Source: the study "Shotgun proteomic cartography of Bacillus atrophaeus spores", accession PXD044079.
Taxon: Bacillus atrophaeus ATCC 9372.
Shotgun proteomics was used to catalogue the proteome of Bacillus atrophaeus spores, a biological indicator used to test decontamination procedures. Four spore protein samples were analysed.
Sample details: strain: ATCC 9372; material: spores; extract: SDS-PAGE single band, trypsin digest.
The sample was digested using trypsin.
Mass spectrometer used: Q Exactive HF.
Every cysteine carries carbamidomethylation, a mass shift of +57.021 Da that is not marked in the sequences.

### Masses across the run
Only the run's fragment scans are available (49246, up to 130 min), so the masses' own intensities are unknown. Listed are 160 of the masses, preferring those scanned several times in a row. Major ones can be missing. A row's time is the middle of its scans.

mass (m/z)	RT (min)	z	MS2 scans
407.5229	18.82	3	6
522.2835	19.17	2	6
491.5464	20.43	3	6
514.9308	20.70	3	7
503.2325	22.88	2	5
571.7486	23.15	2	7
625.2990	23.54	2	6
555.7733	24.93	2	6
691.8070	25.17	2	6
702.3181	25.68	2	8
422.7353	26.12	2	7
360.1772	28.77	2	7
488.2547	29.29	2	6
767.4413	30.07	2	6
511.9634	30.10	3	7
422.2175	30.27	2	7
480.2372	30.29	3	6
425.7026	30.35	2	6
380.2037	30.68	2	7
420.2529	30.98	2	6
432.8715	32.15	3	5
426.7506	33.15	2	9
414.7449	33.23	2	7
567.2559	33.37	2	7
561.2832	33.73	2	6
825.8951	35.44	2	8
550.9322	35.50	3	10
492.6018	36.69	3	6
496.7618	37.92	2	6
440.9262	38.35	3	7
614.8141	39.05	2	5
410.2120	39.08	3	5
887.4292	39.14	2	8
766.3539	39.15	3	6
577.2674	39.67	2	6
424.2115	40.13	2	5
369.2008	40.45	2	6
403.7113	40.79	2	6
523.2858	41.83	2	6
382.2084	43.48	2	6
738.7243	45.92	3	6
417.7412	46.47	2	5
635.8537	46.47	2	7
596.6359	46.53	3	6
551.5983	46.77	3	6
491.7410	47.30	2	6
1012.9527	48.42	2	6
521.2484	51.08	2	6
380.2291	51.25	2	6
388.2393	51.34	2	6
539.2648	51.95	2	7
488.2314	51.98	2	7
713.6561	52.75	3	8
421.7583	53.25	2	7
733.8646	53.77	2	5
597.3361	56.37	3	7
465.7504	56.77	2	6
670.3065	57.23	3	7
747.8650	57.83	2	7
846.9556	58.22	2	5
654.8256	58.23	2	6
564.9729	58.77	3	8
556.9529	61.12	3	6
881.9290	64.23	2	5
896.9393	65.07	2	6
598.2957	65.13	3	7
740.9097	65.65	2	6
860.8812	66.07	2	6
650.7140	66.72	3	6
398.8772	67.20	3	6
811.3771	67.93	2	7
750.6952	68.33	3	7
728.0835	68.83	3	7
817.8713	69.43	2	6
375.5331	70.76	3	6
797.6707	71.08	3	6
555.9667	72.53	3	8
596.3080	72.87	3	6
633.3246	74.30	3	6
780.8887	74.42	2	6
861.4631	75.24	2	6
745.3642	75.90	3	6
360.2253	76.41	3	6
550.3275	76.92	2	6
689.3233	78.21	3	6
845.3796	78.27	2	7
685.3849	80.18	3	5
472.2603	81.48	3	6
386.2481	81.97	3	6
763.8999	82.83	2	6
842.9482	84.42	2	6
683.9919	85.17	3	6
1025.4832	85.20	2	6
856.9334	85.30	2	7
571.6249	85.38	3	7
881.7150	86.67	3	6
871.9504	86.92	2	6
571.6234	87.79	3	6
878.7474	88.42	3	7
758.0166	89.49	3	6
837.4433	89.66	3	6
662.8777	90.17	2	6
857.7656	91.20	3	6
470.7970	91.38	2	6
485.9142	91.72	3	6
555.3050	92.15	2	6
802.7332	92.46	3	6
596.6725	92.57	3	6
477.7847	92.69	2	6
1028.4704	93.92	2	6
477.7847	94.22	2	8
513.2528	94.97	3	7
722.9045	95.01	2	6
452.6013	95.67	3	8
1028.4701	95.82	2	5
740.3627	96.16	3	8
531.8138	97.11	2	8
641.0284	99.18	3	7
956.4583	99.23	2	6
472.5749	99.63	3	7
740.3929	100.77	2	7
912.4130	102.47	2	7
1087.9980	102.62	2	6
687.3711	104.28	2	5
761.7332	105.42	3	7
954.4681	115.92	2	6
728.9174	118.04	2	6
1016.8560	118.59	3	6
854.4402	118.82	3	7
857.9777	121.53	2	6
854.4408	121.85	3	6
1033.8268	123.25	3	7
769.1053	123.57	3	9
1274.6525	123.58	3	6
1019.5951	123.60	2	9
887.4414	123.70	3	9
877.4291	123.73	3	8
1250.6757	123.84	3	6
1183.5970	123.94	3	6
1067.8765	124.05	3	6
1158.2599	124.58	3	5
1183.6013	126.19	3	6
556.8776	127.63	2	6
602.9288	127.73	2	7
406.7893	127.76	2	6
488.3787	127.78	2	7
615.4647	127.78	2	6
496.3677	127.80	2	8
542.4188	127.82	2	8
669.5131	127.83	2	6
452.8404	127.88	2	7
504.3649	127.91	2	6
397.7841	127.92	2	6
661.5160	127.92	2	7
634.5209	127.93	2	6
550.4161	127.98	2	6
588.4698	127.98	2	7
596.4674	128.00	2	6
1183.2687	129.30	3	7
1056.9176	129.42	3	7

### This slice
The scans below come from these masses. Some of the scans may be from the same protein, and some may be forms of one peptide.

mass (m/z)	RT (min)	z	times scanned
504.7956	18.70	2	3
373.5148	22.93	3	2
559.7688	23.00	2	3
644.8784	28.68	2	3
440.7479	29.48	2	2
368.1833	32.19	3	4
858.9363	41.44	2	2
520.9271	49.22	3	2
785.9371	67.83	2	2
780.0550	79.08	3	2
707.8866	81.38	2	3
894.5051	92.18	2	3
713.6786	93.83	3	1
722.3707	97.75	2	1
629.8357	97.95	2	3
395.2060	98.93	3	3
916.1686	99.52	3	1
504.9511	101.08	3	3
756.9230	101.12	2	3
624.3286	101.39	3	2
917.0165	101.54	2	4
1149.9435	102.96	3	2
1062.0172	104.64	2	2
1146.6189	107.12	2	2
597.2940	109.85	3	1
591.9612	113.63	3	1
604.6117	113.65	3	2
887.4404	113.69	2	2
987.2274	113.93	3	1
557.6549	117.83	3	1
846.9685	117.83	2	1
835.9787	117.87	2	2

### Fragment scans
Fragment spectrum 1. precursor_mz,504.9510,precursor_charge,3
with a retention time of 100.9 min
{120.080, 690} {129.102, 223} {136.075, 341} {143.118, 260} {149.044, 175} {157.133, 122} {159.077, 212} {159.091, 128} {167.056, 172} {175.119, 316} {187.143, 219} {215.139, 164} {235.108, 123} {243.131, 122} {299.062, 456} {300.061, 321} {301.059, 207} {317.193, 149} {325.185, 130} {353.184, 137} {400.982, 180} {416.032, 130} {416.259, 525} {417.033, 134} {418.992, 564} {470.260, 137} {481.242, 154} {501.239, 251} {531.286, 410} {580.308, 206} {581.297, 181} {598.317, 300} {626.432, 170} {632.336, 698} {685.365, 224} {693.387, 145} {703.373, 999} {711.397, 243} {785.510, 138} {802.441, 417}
Candidates, best first:
1. QGAIEVLVATDVAAR [0.99]
From: DEAD-box ATP-dependent RNA helicase CshA (cshA, A0ABM5M4I0)
Annotated peaks:
703.37,y7+
632.34,y6+
416.26,y4+
802.44,y8+
531.29,y5+
175.12,y1+
598.32,b6+
711.40,b7+
685.37,y7-H2O+
580.31,b6-H2O+
581.30,b6-NH3+
215.14,int. IE-CO
481.24,b5-H2O+
317.19,y3+
693.39,b7-H2O+
353.18,b4-NH3+
243.13,int. IE

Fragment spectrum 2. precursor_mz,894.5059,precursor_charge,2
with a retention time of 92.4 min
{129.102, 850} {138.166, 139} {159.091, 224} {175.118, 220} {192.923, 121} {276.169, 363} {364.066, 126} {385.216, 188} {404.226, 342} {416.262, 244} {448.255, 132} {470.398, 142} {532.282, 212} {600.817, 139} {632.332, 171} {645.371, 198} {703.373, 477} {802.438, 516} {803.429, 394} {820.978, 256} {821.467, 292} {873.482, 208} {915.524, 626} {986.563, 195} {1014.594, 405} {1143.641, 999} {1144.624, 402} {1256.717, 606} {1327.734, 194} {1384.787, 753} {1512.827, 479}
Against scan 1, this peptide measures about 275.17 Da heavier. Shared peaks include that scan's y1+, y4+, y6+, y7+ and y8+. Moved by the same mass: that scan's b6+ to 873.48 (b8+ here), b7+ to 986.56 (b9+ here).
Candidates, best first:
1. FKQGAIEVLVATDVAAR [0.99]
From: DEAD-box ATP-dependent RNA helicase CshA (cshA, A0ABM5M4I0)
Annotated peaks:
1143.64,y11+
1384.79,y14+
915.52,y9+
1256.72,y12+
802.44,y8+
1512.83,y15+
703.37,y7+
1014.59,y10+
276.17,b2+
404.23,b3+
820.98,y16++
416.26,y4+
175.12,y1+
532.28,b5+
873.48,b8+
645.37,b6+
986.56,b9+
1327.73,y13+
385.22,int. KQGA
632.33,y6+

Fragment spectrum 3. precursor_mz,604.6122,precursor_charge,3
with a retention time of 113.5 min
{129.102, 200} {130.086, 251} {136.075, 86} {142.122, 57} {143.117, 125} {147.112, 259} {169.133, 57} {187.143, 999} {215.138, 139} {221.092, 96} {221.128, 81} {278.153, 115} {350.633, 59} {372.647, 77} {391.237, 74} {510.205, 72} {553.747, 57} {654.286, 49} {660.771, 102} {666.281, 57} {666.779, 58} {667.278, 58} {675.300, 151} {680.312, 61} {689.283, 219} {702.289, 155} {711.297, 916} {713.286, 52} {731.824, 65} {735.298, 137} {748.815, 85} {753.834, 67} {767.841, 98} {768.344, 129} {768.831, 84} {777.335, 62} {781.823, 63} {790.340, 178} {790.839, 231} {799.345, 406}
Candidates, best first:
1. TITFQDFQLSSDLMK with a calcium ion in place of two protons (+37.947 Da) (unlocalised) [0.40]
From: DEAD-box ATP-dependent RNA helicase CshA (cshA, A0ABM5M4I0), if the peptide is right
Annotated peaks:
187.14,a2+
799.35,y13++
147.11,y1+
130.09,y1-NH3+
790.84,y13-NH3++
129.10,y1-H2O+
790.34,y13-H2O++
215.14,b2+
278.15,y2+
748.82,y12++
391.24,y3+
667.28,y11-NH3++ isotope
666.78,y11-NH3++
666.28,y11-H2O++

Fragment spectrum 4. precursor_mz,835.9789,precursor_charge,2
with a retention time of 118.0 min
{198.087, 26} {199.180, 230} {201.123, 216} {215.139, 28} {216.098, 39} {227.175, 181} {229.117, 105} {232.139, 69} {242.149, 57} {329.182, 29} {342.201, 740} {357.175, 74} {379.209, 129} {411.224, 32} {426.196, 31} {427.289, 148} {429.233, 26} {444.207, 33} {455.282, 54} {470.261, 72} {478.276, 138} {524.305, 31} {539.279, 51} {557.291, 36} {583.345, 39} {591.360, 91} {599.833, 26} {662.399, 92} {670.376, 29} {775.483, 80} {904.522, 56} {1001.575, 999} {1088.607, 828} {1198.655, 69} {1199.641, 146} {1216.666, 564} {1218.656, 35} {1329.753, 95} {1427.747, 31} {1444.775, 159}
Candidates, best first:
1. LLDIQSPELAIVFGR [0.99]
From: DEAD-box ATP-dependent RNA helicase CshA (cshA, A0ABM5M4I0)
Annotated peaks:
1001.58,y9+
1088.61,y10+
342.20,b3+
1216.67,y11+
199.18,a2+
201.12,int. LD-CO
227.18,b2+
1444.78,y13+
427.29,a4+
1199.64,y11-NH3+
478.28,y4+
379.21,y3+
229.12,int. LD
1329.75,y12+
662.40,y6+
591.36,y5+
775.48,y7+
357.18,int. DIQ
470.26,int. LDIQ
232.14,y2+
1198.66,y11-H2O+
242.15,int. IQ
904.52,y8+
455.28,b4+
216.10,int. QS
583.35,b5+
444.21,int. DIQS
411.22,int. PELA
1427.75,y13-NH3+
524.31,int. PELAI
329.18,int. IQS
670.38,b6+
198.09,int. QS-H2O
599.83,y11-H2O++

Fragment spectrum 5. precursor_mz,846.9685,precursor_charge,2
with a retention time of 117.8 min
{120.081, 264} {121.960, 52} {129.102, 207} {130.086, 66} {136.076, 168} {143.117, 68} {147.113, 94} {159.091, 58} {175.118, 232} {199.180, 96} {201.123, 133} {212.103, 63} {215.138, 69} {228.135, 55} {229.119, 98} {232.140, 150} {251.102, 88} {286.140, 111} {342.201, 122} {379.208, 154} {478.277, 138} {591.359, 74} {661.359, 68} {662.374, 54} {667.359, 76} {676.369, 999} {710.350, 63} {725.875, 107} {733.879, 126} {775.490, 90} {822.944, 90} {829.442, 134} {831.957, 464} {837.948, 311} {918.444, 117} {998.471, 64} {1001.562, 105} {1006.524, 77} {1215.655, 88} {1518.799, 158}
Candidates, best first: unknown

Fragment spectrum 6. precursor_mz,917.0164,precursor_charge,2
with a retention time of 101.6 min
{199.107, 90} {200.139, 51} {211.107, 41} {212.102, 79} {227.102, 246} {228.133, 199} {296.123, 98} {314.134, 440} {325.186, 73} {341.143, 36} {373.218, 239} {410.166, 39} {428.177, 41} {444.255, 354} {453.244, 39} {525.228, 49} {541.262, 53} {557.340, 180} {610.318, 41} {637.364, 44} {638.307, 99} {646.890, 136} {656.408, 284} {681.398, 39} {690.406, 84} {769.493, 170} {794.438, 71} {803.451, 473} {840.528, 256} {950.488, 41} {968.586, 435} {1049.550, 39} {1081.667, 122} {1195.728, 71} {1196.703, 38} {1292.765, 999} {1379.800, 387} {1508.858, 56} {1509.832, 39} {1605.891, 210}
Candidates, best first:
1. INPESPNIQAIVIAPTR [0.99]
From: DEAD-box ATP-dependent RNA helicase CshA (cshA, A0ABM5M4I0)
Annotated peaks:
1292.77,y12+
803.45,y15++
314.13,int. PES
968.59,y9+
1379.80,y13+
444.26,y4+
656.41,y6+
840.53,y8+
227.10,int. PE
373.22,y3+
1605.89,y15+
228.13,b2+
557.34,y5+
769.49,y7+
646.89,y12++
1081.67,y10+
638.31,b6+
296.12,int. PES-H2O
199.11,int. PT
690.41,y13++
212.10,int. NP
325.19,b3+
794.44,y15-H2O++
541.26,b5+
200.14,a2+
525.23,int. PESPN
637.36,int. PNIQAI
428.18,int. NPES
610.32,a6+
211.11,b2-NH3+
681.40,y13-H2O++
453.24,int. PNIQ
341.14,int. NPE

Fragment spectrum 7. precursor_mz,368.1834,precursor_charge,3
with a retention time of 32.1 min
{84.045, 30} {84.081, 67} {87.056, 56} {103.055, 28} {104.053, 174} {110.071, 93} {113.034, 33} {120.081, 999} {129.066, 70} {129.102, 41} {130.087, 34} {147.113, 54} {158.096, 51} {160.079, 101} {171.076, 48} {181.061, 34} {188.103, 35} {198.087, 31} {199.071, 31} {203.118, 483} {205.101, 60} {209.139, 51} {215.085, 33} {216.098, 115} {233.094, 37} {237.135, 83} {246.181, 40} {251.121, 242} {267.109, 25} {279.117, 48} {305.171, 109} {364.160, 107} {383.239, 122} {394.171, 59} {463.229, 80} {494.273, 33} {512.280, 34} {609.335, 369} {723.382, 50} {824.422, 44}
Candidates, best first:
1. FMTNPEHVK [0.99]
From: DEAD-box ATP-dependent RNA helicase CshA (cshA, A0ABM5M4I0)
Annotated peaks:
120.08,imm F
609.34,y5+
251.12,a2+
104.05,imm M
383.24,y3+
216.10,int. TN
305.17,y5++
364.16,int. PEH
110.07,imm H
237.14,int. HV
463.23,int. PEHV
84.08,imm K-NH3
205.10,int. MT-CO
87.06,imm N
147.11,y1+
209.14,int. HV-CO
723.38,y6+
279.12,b2+
824.42,y7+
129.10,y1-H2O+
246.18,y2+
233.09,int. MT
188.10,int. TN-CO
512.28,y4+
130.09,y1-NH3+
215.09,int. MT-H2O
494.27,y4-H2O+
198.09,int. TN-H2O
84.05,imm E-H2O
267.11,int. EH

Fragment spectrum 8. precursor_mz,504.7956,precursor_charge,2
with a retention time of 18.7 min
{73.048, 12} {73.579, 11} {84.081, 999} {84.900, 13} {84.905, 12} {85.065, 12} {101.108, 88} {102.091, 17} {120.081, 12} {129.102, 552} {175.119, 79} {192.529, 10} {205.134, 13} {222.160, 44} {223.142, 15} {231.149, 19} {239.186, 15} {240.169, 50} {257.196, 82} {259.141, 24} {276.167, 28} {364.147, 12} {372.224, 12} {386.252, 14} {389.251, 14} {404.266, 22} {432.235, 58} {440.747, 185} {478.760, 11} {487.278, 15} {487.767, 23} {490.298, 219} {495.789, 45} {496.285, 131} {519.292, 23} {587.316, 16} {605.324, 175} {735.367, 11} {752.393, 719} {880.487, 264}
Candidates, best first:
1. KKFDTLTR [0.99]
From: DEAD-box ATP-dependent RNA helicase CshA (cshA, A0ABM5M4I0)
Annotated peaks:
84.08,imm K-NH3
752.39,y6+
880.49,y7+
490.30,y4+
440.75,y7++
605.32,y5+
496.29,p-NH3++
101.11,a1+
257.20,b2+
175.12,y1+
432.24,y7-NH3++
240.17,b2-NH3+
495.79,p-H2O++
276.17,y2+
259.14,y2-NH3+
519.29,b4+
404.27,b3+
587.32,y5-H2O+
239.19,b2-H2O+
386.25,b3-H2O+
389.25,y3+
372.22,y3-NH3+
120.08,imm F
735.37,y6-NH3+

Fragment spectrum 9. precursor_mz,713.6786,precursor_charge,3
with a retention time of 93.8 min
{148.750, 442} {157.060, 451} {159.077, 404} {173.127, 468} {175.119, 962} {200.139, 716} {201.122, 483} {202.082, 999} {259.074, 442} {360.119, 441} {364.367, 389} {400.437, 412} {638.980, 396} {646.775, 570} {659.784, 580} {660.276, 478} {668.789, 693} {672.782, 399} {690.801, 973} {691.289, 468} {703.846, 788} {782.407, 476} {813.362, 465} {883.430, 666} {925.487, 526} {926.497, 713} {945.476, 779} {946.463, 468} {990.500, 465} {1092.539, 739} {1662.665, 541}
Candidates, best first:
1. EM[Oxidation]TVSNIQQFYLEVHER [0.90]
From: DEAD-box ATP-dependent RNA helicase CshA (cshA, A0ABM5M4I0)
Annotated peaks:
175.12,y1+
945.48,y7+
1092.54,y8+
660.28,b6-H2O+
782.41,y6+
259.07,b2-H2O+
360.12,b3-H2O+

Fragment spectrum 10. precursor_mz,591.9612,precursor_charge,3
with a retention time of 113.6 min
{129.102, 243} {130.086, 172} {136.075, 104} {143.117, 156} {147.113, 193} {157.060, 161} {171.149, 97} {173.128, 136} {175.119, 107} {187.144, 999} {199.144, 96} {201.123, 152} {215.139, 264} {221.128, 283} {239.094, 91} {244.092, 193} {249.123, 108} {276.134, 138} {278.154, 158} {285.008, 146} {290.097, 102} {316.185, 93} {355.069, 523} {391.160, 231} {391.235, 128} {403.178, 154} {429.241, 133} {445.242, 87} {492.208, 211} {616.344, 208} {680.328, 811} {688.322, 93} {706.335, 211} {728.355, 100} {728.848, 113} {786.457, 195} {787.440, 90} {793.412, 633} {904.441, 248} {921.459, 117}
Candidates, best first:
1. TITFQDFQLSSDLMK [0.99]
From: DEAD-box ATP-dependent RNA helicase CshA (cshA, A0ABM5M4I0)
Annotated peaks:
187.14,a2+
680.33,y6+
793.41,y7+
221.13,int. TF-CO
215.14,b2+
904.44,y8-NH3+
129.10,y1-H2O+
391.16,int. FQD
706.34,b6+
492.21,int. TFQD
244.09,int. QD
147.11,y1+
130.09,y1-NH3+
278.15,y2+
201.12,int. LS
276.13,int. FQ
173.13,int. LS-CO
391.24,y3+
921.46,y8+
249.12,int. TF
290.10,int. SSD
688.32,b6-H2O+
316.19,b3+
445.24,b4-H2O+

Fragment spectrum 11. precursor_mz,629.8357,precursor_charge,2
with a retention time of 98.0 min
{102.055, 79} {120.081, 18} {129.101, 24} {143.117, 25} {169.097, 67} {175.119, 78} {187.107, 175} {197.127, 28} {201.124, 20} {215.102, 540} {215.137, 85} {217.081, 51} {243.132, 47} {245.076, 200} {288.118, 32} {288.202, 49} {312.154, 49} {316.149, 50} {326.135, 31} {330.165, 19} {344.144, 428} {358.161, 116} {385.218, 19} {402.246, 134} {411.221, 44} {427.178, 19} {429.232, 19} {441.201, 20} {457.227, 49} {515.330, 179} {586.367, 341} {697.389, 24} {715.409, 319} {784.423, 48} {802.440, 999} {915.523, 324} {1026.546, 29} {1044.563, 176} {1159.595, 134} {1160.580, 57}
Candidates, best first:
1. VDELSEALNLR [0.99]
From: DEAD-box ATP-dependent RNA helicase CshA (cshA, A0ABM5M4I0)
Annotated peaks:
802.44,y7+
215.10,b2+
344.14,b3+
586.37,y5+
915.52,y8+
715.41,y6+
245.08,int. DE
515.33,y4+
1044.56,y9+
187.11,a2+
1159.60,y10+
402.25,y3+
358.16,int. DEL
215.14,int. EL-CO
102.06,imm E
175.12,y1+
217.08,int. SE
316.15,a3+
288.20,y2+
457.23,b4+
312.15,int. ELS-H2O
784.42,y7-H2O+
243.13,int. EL
288.12,int. SEA
326.14,b3-H2O+
201.12,int. LS
385.22,y3-NH3+
429.23,a4+
330.17,int. ELS

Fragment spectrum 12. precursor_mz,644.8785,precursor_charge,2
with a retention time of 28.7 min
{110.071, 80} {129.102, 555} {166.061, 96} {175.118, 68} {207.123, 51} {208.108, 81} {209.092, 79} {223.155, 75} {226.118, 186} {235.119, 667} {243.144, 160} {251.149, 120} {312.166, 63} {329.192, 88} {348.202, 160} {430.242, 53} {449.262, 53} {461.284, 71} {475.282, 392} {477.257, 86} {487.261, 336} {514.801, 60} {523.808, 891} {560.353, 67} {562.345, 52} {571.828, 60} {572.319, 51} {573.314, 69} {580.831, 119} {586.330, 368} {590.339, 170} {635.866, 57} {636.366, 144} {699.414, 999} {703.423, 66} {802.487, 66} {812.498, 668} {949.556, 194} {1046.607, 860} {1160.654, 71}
Candidates, best first:
1. KNPHIIVGTPGR [0.99]
From: DEAD-box ATP-dependent RNA helicase CshA (cshA, A0ABM5M4I0)
Annotated peaks:
699.41,y7+
523.81,y10++
1046.61,y10+
812.50,y8+
235.12,int. PH
475.28,y9++
586.33,y6+
487.26,y5+
949.56,y9+
226.12,b2-NH3+
590.34,b5+
348.20,int. PHI
243.14,b2+
636.37,p-NH3++
251.15,int. HI
580.83,y11++
329.19,y3+
477.26,b4+
110.07,imm H
223.16,int. HI-CO
461.28,int. PHII
1160.65,y11+
573.31,b5-NH3+
175.12,y1+
560.35,int. PHIIV
703.42,b6+
802.49,b7+
312.17,y3-NH3+
514.80,y10-H2O++
571.83,y11-H2O++
635.87,p-H2O++
430.24,y4+
449.26,a4+
562.35,a5+
207.12,int. PH-CO
572.32,y11-NH3++

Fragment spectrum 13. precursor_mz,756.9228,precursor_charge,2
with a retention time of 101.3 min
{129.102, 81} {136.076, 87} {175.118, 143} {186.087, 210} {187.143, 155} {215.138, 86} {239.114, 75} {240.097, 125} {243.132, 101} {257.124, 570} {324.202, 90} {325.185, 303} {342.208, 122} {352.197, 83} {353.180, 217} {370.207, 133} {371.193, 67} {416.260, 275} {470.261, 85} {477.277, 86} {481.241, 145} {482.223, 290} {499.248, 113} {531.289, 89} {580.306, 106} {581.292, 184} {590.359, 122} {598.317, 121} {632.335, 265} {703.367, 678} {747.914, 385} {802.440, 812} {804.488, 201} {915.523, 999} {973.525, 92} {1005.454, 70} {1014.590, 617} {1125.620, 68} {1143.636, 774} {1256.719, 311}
The same neutral mass as scan 1, in a different charge state and at about the same time. Shared peaks include that scan's b6+, y1+, y4+, y5+, y6+, y7+ and y8+.
Candidates, best first:
1. QGAIEVLVATDVAAR [0.99]
From: DEAD-box ATP-dependent RNA helicase CshA (cshA, A0ABM5M4I0)
Annotated peaks:
915.52,y9+
802.44,y8+
1143.64,y11+
703.37,y7+
1014.59,y10+
257.12,b3+
747.91,p-H2O++
1256.72,y12+
482.22,b5-NH3+
416.26,y4+
632.34,y6+
353.18,b4-NH3+
186.09,b2+
581.29,b6-NH3+
481.24,b5-H2O+
175.12,y1+
370.21,b4+
240.10,b3-NH3+
598.32,b6+
499.25,b5+
580.31,b6-H2O+
243.13,int. IE
531.29,y5+
352.20,b4-H2O+
239.11,b3-H2O+
1125.62,y11-H2O+
371.19,int. GAIE
Another precursor seems to contribute: TLEDRNFEMDTLTLLSSKR (3+, m/z 757.05): b2+ 215.14, y4+ 477.28, y5+ 590.36, y7+ 804.49, b8+ 1005.45

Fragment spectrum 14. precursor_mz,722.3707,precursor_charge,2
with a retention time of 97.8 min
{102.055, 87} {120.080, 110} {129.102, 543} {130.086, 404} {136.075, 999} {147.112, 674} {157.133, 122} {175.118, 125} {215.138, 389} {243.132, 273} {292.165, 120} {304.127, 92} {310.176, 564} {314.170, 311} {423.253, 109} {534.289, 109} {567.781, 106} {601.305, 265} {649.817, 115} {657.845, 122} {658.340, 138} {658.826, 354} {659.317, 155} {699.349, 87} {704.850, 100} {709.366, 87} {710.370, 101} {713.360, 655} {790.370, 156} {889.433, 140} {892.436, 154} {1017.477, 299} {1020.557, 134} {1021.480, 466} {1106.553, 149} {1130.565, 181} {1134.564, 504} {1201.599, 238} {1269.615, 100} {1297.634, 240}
Candidates, best first:
1. ELAIQVSEELYK + a sodium ion in place of a proton (+21.982 Da) (site open) [0.90]
From: DEAD-box ATP-dependent RNA helicase CshA (cshA, A0ABM5M4I0)
Annotated peaks:
136.08,imm Y
147.11,y1+
713.36,p-H2O++
310.18,y2+
129.10,y1-H2O+
1134.56,b10+
1021.48,b9+
130.09,y1-NH3+
215.14,a2+
314.17,b3+
1017.48,y8+
243.13,b2+
601.31,y10++
1297.63,b11+
1201.60,y10+
1130.57,y9+
790.37,y6+
892.44,b8+
889.43,y7+
657.85,y11++
292.17,y2-H2O+
423.25,y3+
534.29,y4-H2O+
102.06,a1+

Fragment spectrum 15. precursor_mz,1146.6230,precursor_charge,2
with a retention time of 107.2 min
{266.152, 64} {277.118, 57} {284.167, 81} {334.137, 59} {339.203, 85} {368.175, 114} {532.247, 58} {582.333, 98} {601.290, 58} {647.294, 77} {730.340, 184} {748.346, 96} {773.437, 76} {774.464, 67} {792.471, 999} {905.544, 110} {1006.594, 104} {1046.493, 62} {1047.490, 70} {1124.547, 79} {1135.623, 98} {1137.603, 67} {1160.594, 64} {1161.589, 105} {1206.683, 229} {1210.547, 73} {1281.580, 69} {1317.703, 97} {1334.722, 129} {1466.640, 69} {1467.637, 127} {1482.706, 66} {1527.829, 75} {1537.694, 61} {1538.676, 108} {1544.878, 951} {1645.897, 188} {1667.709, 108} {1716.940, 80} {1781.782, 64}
Candidates, best first:
1. LGFEEATPIQAETIPLGLQHK [0.90]
From: DEAD-box ATP-dependent RNA helicase CshA (cshA, A0ABM5M4I0)
Annotated peaks:
792.47,y7+
1544.88,y14+
1206.68,y11+
1645.90,y15+
730.34,b7-H2O+
1334.72,y12+
905.54,y8+
1006.59,y9+
582.33,y5+
1135.62,y10+
1317.70,y12-NH3+
748.35,b7+
284.17,y2+
1716.94,y16+
647.29,b6+
1527.83,y14-NH3+
1137.60,p-H2O++
1482.71,b14-H2O+
334.14,int. GFE

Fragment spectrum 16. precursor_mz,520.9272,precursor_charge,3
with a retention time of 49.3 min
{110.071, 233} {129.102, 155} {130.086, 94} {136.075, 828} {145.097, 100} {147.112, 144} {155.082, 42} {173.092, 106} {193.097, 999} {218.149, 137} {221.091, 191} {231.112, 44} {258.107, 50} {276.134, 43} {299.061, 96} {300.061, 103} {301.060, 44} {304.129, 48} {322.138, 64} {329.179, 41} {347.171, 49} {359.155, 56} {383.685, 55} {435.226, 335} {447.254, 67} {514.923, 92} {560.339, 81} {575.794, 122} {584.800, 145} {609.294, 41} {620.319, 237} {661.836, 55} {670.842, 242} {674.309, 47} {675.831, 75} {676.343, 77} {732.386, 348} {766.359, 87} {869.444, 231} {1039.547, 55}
Candidates, best first:
1. GYTAEGIHGDLTQAK [0.99]
From: DEAD-box ATP-dependent RNA helicase CshA (cshA, A0ABM5M4I0)
Annotated peaks:
193.10,a2+
136.08,imm Y
732.39,y7+
435.23,y8++
670.84,y13++
620.32,y12++
110.07,imm H
869.44,y8+
221.09,b2+
129.10,y1-H2O+
584.80,y11++
147.11,y1+
218.15,y2+
575.79,y11-H2O++
173.09,int. TA
145.10,int. TA-CO
130.09,y1-NH3+
514.92,p-H2O+++
560.34,y5+
447.25,y4+
322.14,b3+
359.16,int. TAEG
1039.55,y10+
661.84,y13-H2O++
258.11,int. AEG
304.13,b3-H2O+
674.31,b7-H2O+
155.08,int. TA-H2O
329.18,y3-NH3+

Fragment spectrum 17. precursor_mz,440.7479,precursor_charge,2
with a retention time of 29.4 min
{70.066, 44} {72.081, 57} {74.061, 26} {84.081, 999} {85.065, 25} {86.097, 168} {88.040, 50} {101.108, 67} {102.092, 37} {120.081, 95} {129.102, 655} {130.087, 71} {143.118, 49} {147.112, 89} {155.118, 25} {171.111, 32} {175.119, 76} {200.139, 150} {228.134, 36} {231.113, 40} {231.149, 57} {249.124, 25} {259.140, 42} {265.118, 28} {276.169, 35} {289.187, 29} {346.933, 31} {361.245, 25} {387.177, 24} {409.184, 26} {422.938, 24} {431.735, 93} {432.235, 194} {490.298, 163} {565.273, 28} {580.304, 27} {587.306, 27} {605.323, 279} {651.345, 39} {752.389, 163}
Relative to scan 8, the neutral mass is about 128.10 Da lighter. Recurring here: scan 8's y1+, y4+ and y6+. Moved by the same mass: scan 8's b3+ to 276.17 (b2+ here).
Candidates, best first:
1. KFDTLTR [0.99]
From: DEAD-box ATP-dependent RNA helicase CshA (cshA, A0ABM5M4I0)
Annotated peaks:
84.08,imm K-NH3
605.32,b5+
432.24,p-NH3++
86.10,imm L/I
752.39,y6+
490.30,y4+
120.08,imm F
431.74,p-H2O++
175.12,y1+
101.11,a1+
88.04,imm D
259.14,b2-NH3+
276.17,b2+
587.31,y5-H2O+
74.06,imm T

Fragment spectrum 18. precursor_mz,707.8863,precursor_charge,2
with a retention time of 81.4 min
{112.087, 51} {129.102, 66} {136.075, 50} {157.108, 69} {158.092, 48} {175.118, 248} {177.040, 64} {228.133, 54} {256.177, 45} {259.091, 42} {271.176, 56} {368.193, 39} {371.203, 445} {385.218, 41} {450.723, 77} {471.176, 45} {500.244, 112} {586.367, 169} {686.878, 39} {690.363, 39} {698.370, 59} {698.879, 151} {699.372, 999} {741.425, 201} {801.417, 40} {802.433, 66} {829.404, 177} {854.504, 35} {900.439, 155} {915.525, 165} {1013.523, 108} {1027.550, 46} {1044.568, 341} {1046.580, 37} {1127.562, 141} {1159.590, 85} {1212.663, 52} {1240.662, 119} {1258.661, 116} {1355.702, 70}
Against scan 11, the neutral mass is about 156.10 Da heavier. Shared peaks include scan 11's y1+, y5+, y7+, y8+, y9+ and y10+. Shifted by that mass: scan 11's b2+ to 371.20 (b3+ here), b3+ to 500.24 (b4+ here).
Candidates, best first:
1. RVDELSEALNLR [0.99]
From: DEAD-box ATP-dependent RNA helicase CshA (cshA, A0ABM5M4I0)
Annotated peaks:
699.37,p-NH3++
371.20,b3+
1044.57,y9+
175.12,y1+
829.40,b7+
586.37,y5+
915.53,y8+
900.44,b8+
698.88,p-H2O++
1127.56,b10+
1240.66,b11+
1258.66,y11+
500.24,b4+
1013.52,b9+
1159.59,y10+
450.72,b8++
157.11,y1-H2O+
802.43,y7+
271.18,y2-NH3+
228.13,int. LN
1212.66,a11+
112.09,imm R-NH3
158.09,y1-NH3+
1027.55,y9-NH3+
256.18,b2+
385.22,y3-NH3+

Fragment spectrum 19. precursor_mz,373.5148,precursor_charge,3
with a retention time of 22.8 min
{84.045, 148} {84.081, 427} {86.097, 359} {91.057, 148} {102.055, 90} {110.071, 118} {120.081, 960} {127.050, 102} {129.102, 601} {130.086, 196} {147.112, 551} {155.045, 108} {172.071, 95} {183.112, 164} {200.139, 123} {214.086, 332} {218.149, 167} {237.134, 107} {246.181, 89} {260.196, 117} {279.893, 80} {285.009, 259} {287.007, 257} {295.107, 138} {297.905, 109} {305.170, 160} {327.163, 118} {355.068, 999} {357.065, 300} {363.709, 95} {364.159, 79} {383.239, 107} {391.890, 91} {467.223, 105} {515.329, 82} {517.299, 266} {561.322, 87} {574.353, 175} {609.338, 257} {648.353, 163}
Relative to scan 7, this peptide measures about 15.99 Da heavier. Recurring here: scan 7's y1+, y2+, y3+, y5+ and y5++. Shifted by that mass: scan 7's b2+ to 295.11.
Candidates, best first:
1. FM[Oxidation]TNPEHVK [0.99]
From: DEAD-box ATP-dependent RNA helicase CshA (cshA, A0ABM5M4I0)
Annotated peaks:
120.08,imm F
129.10,y1-H2O+
147.11,y1+
84.08,imm K-NH3
609.34,y5+
130.09,y1-NH3+
305.17,y5++
84.05,imm E-H2O
295.11,b2+
110.07,imm H
383.24,y3+
102.06,imm E
246.18,y2+
364.16,int. PEH

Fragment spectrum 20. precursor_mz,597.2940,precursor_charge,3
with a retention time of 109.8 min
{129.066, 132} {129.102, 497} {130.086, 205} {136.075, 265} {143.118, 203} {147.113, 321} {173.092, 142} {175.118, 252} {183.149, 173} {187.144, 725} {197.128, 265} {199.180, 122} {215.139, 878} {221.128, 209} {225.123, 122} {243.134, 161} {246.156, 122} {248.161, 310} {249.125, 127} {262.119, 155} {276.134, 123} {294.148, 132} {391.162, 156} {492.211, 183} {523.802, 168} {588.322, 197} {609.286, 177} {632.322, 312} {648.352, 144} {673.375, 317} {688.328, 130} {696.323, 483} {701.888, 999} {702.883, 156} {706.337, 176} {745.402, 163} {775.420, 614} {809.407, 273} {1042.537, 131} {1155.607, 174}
Compared with scan 10, this peptide measures about 16.00 Da heavier. Recurring here: scan 10's b2+, b6+ and y1+. Moved by the same mass: that scan's y2+ to 294.15, y6+ to 696.32, y7+ to 809.41.
Candidates, best first:
1. TITFQDFQLSSDLM[Oxidation]K [0.99]
From: DEAD-box ATP-dependent RNA helicase CshA (cshA, A0ABM5M4I0)
Annotated peaks:
215.14,b2+
187.14,a2+
129.10,y1-H2O+
696.32,y6+
147.11,y1+
632.32,y6-CH4SO+
809.41,y7+
197.13,b2-H2O+
130.09,y1-NH3+
492.21,int. TFQD
609.29,y5+
706.34,b6+
391.16,int. FQD
294.15,y2+
688.33,b6-H2O+

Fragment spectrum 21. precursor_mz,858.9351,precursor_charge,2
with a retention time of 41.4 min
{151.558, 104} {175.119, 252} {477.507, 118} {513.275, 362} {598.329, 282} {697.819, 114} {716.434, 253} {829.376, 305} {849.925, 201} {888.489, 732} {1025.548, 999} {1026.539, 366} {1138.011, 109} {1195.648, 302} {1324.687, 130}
Compared with scan 16, the neutral mass is about 156.10 Da heavier. Moved by the same mass, divided by the ion's charge: scan 16's y5+ to 716.43 (y6+ here), y7+ to 888.49 (y8+ here), y8+ to 1025.55 (y9+ here), y8++ to 513.28 (y9++ here), y10+ to 1195.65 (y11+ here).
Candidates, best first:
1. GYTAEGIHGDLTQAKR [0.90]
From: DEAD-box ATP-dependent RNA helicase CshA (cshA, A0ABM5M4I0)
Annotated peaks:
1025.55,y9+
888.49,y8+
513.28,y9++
829.38,b8+
1195.65,y11+
598.33,y11++
716.43,y6+
175.12,y1+
849.93,p-H2O++
1324.69,y12+

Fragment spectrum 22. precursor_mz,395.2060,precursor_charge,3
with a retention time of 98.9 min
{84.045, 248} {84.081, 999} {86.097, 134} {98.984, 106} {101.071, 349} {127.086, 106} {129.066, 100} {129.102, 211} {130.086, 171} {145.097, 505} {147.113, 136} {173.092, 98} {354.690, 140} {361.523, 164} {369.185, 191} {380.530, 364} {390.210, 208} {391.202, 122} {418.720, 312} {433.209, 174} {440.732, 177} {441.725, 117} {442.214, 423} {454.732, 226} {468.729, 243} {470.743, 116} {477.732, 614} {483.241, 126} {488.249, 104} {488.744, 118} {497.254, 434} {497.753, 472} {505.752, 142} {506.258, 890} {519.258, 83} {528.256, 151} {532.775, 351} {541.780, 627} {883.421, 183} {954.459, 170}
Candidates, best first:
1. TAAFGIPLVEK, carrying a calcium ion in place of two protons (+37.947 Da) at an undetermined site [0.90]
From: DEAD-box ATP-dependent RNA helicase CshA (cshA, A0ABM5M4I0)
Annotated peaks:
84.08,imm K-NH3
506.26,y9++
541.78,y10++
145.10,a2+
497.75,y9-NH3++
497.25,y9-H2O++
532.78,y10-H2O++
129.10,y1-H2O+
130.09,y1-NH3+
361.52,y10+++
147.11,y1+
86.10,imm L/I
391.20,b4+
470.74,y8++
173.09,b2+

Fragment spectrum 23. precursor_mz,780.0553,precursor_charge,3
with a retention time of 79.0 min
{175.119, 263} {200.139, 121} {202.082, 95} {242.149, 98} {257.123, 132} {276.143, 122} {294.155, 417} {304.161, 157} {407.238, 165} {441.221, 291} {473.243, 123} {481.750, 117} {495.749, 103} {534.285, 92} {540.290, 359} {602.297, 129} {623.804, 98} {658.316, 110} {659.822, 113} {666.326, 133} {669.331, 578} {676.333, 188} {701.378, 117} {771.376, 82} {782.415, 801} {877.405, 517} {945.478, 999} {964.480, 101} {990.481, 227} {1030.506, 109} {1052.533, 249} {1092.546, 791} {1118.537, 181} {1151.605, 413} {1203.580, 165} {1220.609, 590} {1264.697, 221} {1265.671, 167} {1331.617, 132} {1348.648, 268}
Relative to scan 9, this peptide measures about 199.13 Da heavier. Recurring here: that scan's y1+, y6+, y7+ and y8+.
Candidates, best first:
1. AKEM[Oxidation]TVSNIQQFYLEVHER [0.99]
From: DEAD-box ATP-dependent RNA helicase CshA (cshA, A0ABM5M4I0)
Annotated peaks:
945.48,y7+
782.42,y6+
1092.55,y8+
1220.61,y9+
669.33,y5+
877.41,b8+
540.29,y4+
441.22,y3+
1348.65,y10+
175.12,y1+
990.48,b9+
676.33,b6+
1118.54,b10+
1203.58,y9-NH3+
304.16,y2+
666.33,y10-NH3++
257.12,int. QQ
602.30,y9-NH3++
473.24,y7++
200.14,b2+
658.32,b6-H2O+
495.75,b9++
242.15,int. IQ
623.80,b11++
202.08,int. SN
Another precursor seems to contribute: GVHIVTVNEYLASR (2+, m/z 779.43): b3+ 294.16, b4+ 407.24, y9+ 1052.53, y10+ 1151.61

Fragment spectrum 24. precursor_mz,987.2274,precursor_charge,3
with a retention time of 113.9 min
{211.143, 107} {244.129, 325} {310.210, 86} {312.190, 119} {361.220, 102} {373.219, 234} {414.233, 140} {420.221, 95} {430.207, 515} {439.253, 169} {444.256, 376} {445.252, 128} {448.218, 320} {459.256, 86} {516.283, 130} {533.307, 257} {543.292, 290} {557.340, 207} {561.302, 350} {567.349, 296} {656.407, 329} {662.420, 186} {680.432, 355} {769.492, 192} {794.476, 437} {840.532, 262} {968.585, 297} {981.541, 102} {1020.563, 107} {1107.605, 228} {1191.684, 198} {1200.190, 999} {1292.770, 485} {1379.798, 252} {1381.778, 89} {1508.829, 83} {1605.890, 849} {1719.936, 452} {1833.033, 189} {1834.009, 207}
Against scan 6, this peptide measures about 1126.64 Da heavier. Shared peaks include that scan's y5+, y6+, y7+, y8+, y9+, y12+, y13+ and y15+.
Candidates, best first:
1. TAAFGIPLVEKINPESPNIQAIVIAPTR [0.99]
From: DEAD-box ATP-dependent RNA helicase CshA (cshA, A0ABM5M4I0)
Annotated peaks:
1200.19,y22++
1605.89,y15+
430.21,b5-H2O+
1292.77,y12+
1719.94,y16+
444.26,y4+
680.43,int. PLVEKI
561.30,b6+
656.41,y6+
244.13,b3+
448.22,b5+
968.59,y9+
567.35,int. PLVEK
543.29,b6-H2O+
840.53,y8+
533.31,a6+
1379.80,y13+
373.22,y3+
557.34,y5+
769.49,y7+
1833.03,y17+
439.25,int. PLVE
211.14,int. IP
981.54,p-NH3+++
420.22,a5+
310.21,int. PLV
1508.83,y14+

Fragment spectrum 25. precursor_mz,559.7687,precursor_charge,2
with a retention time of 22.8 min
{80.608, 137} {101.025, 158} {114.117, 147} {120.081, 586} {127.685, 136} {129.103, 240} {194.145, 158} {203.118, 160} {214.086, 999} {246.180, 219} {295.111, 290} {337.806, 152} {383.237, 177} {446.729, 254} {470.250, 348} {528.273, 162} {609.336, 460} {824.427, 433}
The same neutral mass as scan 19, in a different charge state and at about the same time. Recurring here: scan 19's b2+, y2+, y3+ and y5+.
Candidates, best first:
1. FM[Oxidation]TNPEHVK [0.99]
From: DEAD-box ATP-dependent RNA helicase CshA (cshA, A0ABM5M4I0)
Annotated peaks:
120.08,imm F
609.34,y5+
824.43,y7+
295.11,b2+
129.10,y1-H2O+
246.18,y2+
383.24,y3+

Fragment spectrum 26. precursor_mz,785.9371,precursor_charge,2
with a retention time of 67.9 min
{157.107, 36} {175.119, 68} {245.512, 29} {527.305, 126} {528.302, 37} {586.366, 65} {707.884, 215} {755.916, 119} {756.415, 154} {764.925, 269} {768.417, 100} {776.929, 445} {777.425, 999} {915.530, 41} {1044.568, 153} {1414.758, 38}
Against scan 18, the neutral mass is about 156.10 Da heavier. Shared peaks include scan 18's y1+, y5+, y8+ and y9+. Shifted by that mass: that scan's b3+ to 527.31 (b4+ here), y11+ to 1414.76 (y12+ here).
Candidates, best first:
1. RRVDELSEALNLR [0.90]
From: DEAD-box ATP-dependent RNA helicase CshA (cshA, A0ABM5M4I0)
Annotated peaks:
777.43,p-NH3++
776.93,p-H2O++
707.88,y12++
1044.57,y9+
527.31,b4+
175.12,y1+
586.37,y5+
915.53,y8+
1414.76,y12+
157.11,y1-H2O+

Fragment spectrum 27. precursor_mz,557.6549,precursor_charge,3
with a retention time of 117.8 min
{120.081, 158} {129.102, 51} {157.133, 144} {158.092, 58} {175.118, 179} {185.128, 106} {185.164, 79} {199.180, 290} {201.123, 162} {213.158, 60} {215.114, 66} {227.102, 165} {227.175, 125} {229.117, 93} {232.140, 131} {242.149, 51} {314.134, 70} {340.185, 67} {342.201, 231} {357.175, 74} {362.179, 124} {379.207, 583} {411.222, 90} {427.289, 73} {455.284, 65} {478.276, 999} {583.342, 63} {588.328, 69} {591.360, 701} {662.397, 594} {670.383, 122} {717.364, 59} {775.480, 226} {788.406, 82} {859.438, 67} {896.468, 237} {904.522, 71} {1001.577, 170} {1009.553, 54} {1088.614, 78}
Same neutral mass as scan 4, in a different charge state and at about the same time. Recurring here: that scan's y3+, y4+, y5+, y6+, y7+, y8+, y9+ and y10+.
Candidates, best first:
1. LLDIQSPELAIVFGR [0.99]
From: DEAD-box ATP-dependent RNA helicase CshA (cshA, A0ABM5M4I0)
Annotated peaks:
478.28,y4+
591.36,y5+
662.40,y6+
379.21,y3+
199.18,a2+
896.47,b8+
342.20,b3+
775.48,y7+
175.12,y1+
1001.58,y9+
227.10,int. PE
201.12,int. LD-CO
120.08,imm F
157.13,int. LA-CO
232.14,y2+
227.18,b2+
362.18,y3-NH3+
185.13,int. LA
229.12,int. LD
411.22,int. PELA
185.16,int. IV-CO
1088.61,y10+
357.18,int. DIQ
427.29,a4+
904.52,y8+
314.13,int. SPE
340.19,int. PEL
215.11,y2-NH3+
455.28,b4+
583.34,b5+
213.16,int. IV
158.09,y1-NH3+
1009.55,b9+
242.15,int. IQ

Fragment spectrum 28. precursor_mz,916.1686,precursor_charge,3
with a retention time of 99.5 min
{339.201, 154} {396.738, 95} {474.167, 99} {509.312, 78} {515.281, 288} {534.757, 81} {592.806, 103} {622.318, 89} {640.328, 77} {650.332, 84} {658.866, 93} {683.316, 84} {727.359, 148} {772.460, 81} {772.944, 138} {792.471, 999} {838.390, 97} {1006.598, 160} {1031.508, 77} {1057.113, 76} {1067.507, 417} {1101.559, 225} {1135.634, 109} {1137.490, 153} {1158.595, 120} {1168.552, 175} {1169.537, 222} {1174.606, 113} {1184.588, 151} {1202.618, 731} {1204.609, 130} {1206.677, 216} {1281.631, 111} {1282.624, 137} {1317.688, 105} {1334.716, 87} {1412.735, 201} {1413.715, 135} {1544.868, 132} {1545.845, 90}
Against scan 15, the neutral mass is about 454.25 Da heavier. Recurring here: that scan's y7+, y9+, y10+, y11+, y12+ and y14+. Shifted by that mass: scan 15's b6+ to 1101.56 (b10+ here), b7+ to 1202.62 (b11+ here).
Candidates, best first:
1. AINRLGFEEATPIQAETIPLGLQHK [0.90]
From: DEAD-box ATP-dependent RNA helicase CshA (cshA, A0ABM5M4I0)
Annotated peaks:
792.47,y7+
1202.62,b11+
1101.56,b10+
1206.68,y11+
1412.74,b13+
1006.60,y9+
339.20,int. PIQ
1184.59,b11-H2O+
772.94,y14++
1282.62,b12-NH3+
1544.87,y14+
1174.61,a11+
1281.63,b12-H2O+
1135.63,y10+
1317.69,y12-NH3+
592.81,b11-H2O++
396.74,y7++
658.87,y12-H2O++
1334.72,y12+
650.33,b12++
772.46,b7+
640.33,int. PIQAET

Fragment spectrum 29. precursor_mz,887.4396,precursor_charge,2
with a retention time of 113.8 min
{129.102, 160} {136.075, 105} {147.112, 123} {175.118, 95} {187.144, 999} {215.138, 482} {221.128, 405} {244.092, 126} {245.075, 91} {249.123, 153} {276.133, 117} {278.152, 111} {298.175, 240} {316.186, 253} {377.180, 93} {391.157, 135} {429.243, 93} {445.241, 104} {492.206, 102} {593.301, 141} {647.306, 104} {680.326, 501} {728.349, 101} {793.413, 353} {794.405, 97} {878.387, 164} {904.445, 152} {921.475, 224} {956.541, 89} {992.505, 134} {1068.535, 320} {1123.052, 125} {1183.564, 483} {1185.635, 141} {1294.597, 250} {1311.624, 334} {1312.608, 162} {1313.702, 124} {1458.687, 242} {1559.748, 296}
The same neutral mass as scan 10, at another charge and at about the same time. Shared peaks include that scan's b2+, b3+, y1+, y2+, y6+, y7+ and y8+.
Candidates, best first:
1. TITFQDFQLSSDLMK [0.99]
From: DEAD-box ATP-dependent RNA helicase CshA (cshA, A0ABM5M4I0)
Annotated peaks:
187.14,a2+
680.33,y6+
1183.56,y10+
215.14,b2+
221.13,int. TF-CO
793.41,y7+
1311.62,y11+
1068.54,y9+
1559.75,y13+
316.19,b3+
1294.60,y11-NH3+
1458.69,y12+
298.18,b3-H2O+
921.48,y8+
129.10,y1-H2O+
249.12,int. TF
904.45,y8-NH3+
593.30,y5+
391.16,int. FQD
244.09,int. QD
147.11,y1+
276.13,int. FQ
278.15,y2+
647.31,y11-H2O++
445.24,b4-H2O+
492.21,int. TFQD
377.18,int. TFQ

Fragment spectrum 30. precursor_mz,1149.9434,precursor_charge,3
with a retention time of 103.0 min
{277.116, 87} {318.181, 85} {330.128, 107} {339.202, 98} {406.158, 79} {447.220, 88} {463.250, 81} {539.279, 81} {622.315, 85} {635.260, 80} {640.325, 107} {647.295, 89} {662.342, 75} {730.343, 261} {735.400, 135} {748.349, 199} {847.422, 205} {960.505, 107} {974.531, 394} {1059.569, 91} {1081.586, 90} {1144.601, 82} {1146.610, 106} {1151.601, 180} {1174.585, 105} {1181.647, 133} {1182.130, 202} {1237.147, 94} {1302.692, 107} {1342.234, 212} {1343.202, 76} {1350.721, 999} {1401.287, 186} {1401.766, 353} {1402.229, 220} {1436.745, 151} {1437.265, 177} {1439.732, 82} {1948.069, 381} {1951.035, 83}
Compared with scan 15, this peptide measures about 1155.58 Da heavier. Recurring here: that scan's b6+ and b7+. Shifted by that mass: scan 15's y2+ to 1439.73 (y14+ here), y7+ to 1948.07 (y19+ here).
Candidates, best first:
1. LGFEEATPIQAETIPLGLQHKDVIGQAQTGTGK [0.90]
From: DEAD-box ATP-dependent RNA helicase CshA (cshA, A0ABM5M4I0)
Annotated peaks:
1350.72,y26++
974.53,y19++
1948.07,y19+
730.34,b7-H2O+
1342.23,y26-NH3++
847.42,y9+
748.35,b7+
1401.29,y27++
1436.75,y28++
1181.65,y23++
640.33,int. PIQAET
330.13,int. EEA
1302.69,y13+
960.51,y10+
1174.59,y12+
339.20,int. PIQ
1237.15,y24-NH3++
1059.57,y11+
1081.59,y21++
647.30,b6+
447.22,b4+
277.12,int. FE
318.18,b3+
1439.73,y14+
539.28,int. PIQAE
463.25,y5+
406.16,int. FEE
662.34,y7+

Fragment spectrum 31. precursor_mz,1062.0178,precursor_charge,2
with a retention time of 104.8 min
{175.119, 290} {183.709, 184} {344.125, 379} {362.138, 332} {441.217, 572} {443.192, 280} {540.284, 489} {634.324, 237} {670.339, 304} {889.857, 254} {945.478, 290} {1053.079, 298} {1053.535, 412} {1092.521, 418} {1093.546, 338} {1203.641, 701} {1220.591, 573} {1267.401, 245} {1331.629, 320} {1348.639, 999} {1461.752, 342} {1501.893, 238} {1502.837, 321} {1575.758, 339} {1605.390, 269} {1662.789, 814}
Compared with scan 23, the neutral mass is about 215.12 Da lighter. Shared peaks include scan 23's y1+, y3+, y4+, y7+, y9+ and y10+.
Candidates, best first:
1. EMTVSNIQQFYLEVHER [0.99]
From: DEAD-box ATP-dependent RNA helicase CshA (cshA, A0ABM5M4I0)
Annotated peaks:
1348.64,y10+
1220.59,y9+
441.22,y3+
540.28,y4+
344.13,b3-H2O+
1461.75,y11+
362.14,b3+
1331.63,y10-NH3+
175.12,y1+
945.48,y7+
443.19,b4-H2O+

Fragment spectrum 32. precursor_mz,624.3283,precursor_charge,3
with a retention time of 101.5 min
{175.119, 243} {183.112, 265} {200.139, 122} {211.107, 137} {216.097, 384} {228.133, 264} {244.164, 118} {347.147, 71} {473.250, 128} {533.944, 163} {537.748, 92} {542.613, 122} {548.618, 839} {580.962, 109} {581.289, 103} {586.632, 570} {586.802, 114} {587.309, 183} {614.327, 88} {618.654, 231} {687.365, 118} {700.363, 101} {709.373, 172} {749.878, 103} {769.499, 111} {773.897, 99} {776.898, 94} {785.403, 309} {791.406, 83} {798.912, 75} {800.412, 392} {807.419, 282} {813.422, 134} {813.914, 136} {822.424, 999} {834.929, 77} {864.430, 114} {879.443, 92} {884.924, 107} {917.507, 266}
Candidates, best first: unknown

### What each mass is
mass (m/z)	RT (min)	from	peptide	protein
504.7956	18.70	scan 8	KKFDTLTR	cshA
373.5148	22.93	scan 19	FM[Oxidation]TNPEHVK	cshA
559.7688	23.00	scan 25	FM[Oxidation]TNPEHVK	cshA
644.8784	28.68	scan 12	KNPHIIVGTPGR	cshA
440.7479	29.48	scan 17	KFDTLTR	cshA
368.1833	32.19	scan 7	FMTNPEHVK	cshA
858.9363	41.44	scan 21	GYTAEGIHGDLTQAKR	cshA
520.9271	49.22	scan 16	GYTAEGIHGDLTQAK	cshA
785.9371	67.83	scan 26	RRVDELSEALNLR	cshA
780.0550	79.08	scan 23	AKEM[Oxidation]TVSNIQQFYLEVHER	cshA
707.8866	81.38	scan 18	RVDELSEALNLR	cshA
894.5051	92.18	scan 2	FKQGAIEVLVATDVAAR	cshA
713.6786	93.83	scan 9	EM[Oxidation]TVSNIQQFYLEVHER	cshA
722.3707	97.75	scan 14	ELAIQVSEELYK + a sodium ion in place of a proton (+21.982 Da) (site open)	cshA
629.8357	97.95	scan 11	VDELSEALNLR	cshA
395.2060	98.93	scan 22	TAAFGIPLVEK, carrying a calcium ion in place of two protons (+37.947 Da) at an undetermined site	cshA
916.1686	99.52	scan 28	AINRLGFEEATPIQAETIPLGLQHK	cshA
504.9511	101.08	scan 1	QGAIEVLVATDVAAR	cshA
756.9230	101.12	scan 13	QGAIEVLVATDVAAR	cshA
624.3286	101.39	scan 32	no label	-
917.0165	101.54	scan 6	INPESPNIQAIVIAPTR	cshA
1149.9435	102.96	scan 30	LGFEEATPIQAETIPLGLQHKDVIGQAQTGTGK	cshA
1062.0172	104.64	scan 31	EMTVSNIQQFYLEVHER	cshA
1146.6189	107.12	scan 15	LGFEEATPIQAETIPLGLQHK	cshA
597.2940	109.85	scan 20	TITFQDFQLSSDLM[Oxidation]K	cshA
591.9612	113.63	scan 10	TITFQDFQLSSDLMK	cshA
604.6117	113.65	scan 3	TITFQDFQLSSDLMK and a calcium ion in place of two protons (+37.947 Da), position not fixed by the fragments (only a guess)	cshA, if the peptide is right
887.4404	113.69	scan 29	TITFQDFQLSSDLMK	cshA
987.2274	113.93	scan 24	TAAFGIPLVEKINPESPNIQAIVIAPTR	cshA
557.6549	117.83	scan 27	LLDIQSPELAIVFGR	cshA
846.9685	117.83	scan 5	no label	-
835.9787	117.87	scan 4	LLDIQSPELAIVFGR	cshA

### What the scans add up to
- Scans 1, 2, 4, 6, 7, 8, 9, 10, 11, 12, 13, 14, 15, 16, 17, 18, 19, 20, 21, 22, 23, 24, 25, 26, 27, 28, 29, 30 and 31: 22 peptides of DEAD-box ATP-dependent RNA helicase CshA (cshA, A0ABM5M4I0). These scans cover residues 2-93, 120-131, 197-205, 208-249, 252-280 and 287-303 of its 497 residues. Scan 3 may belong here too.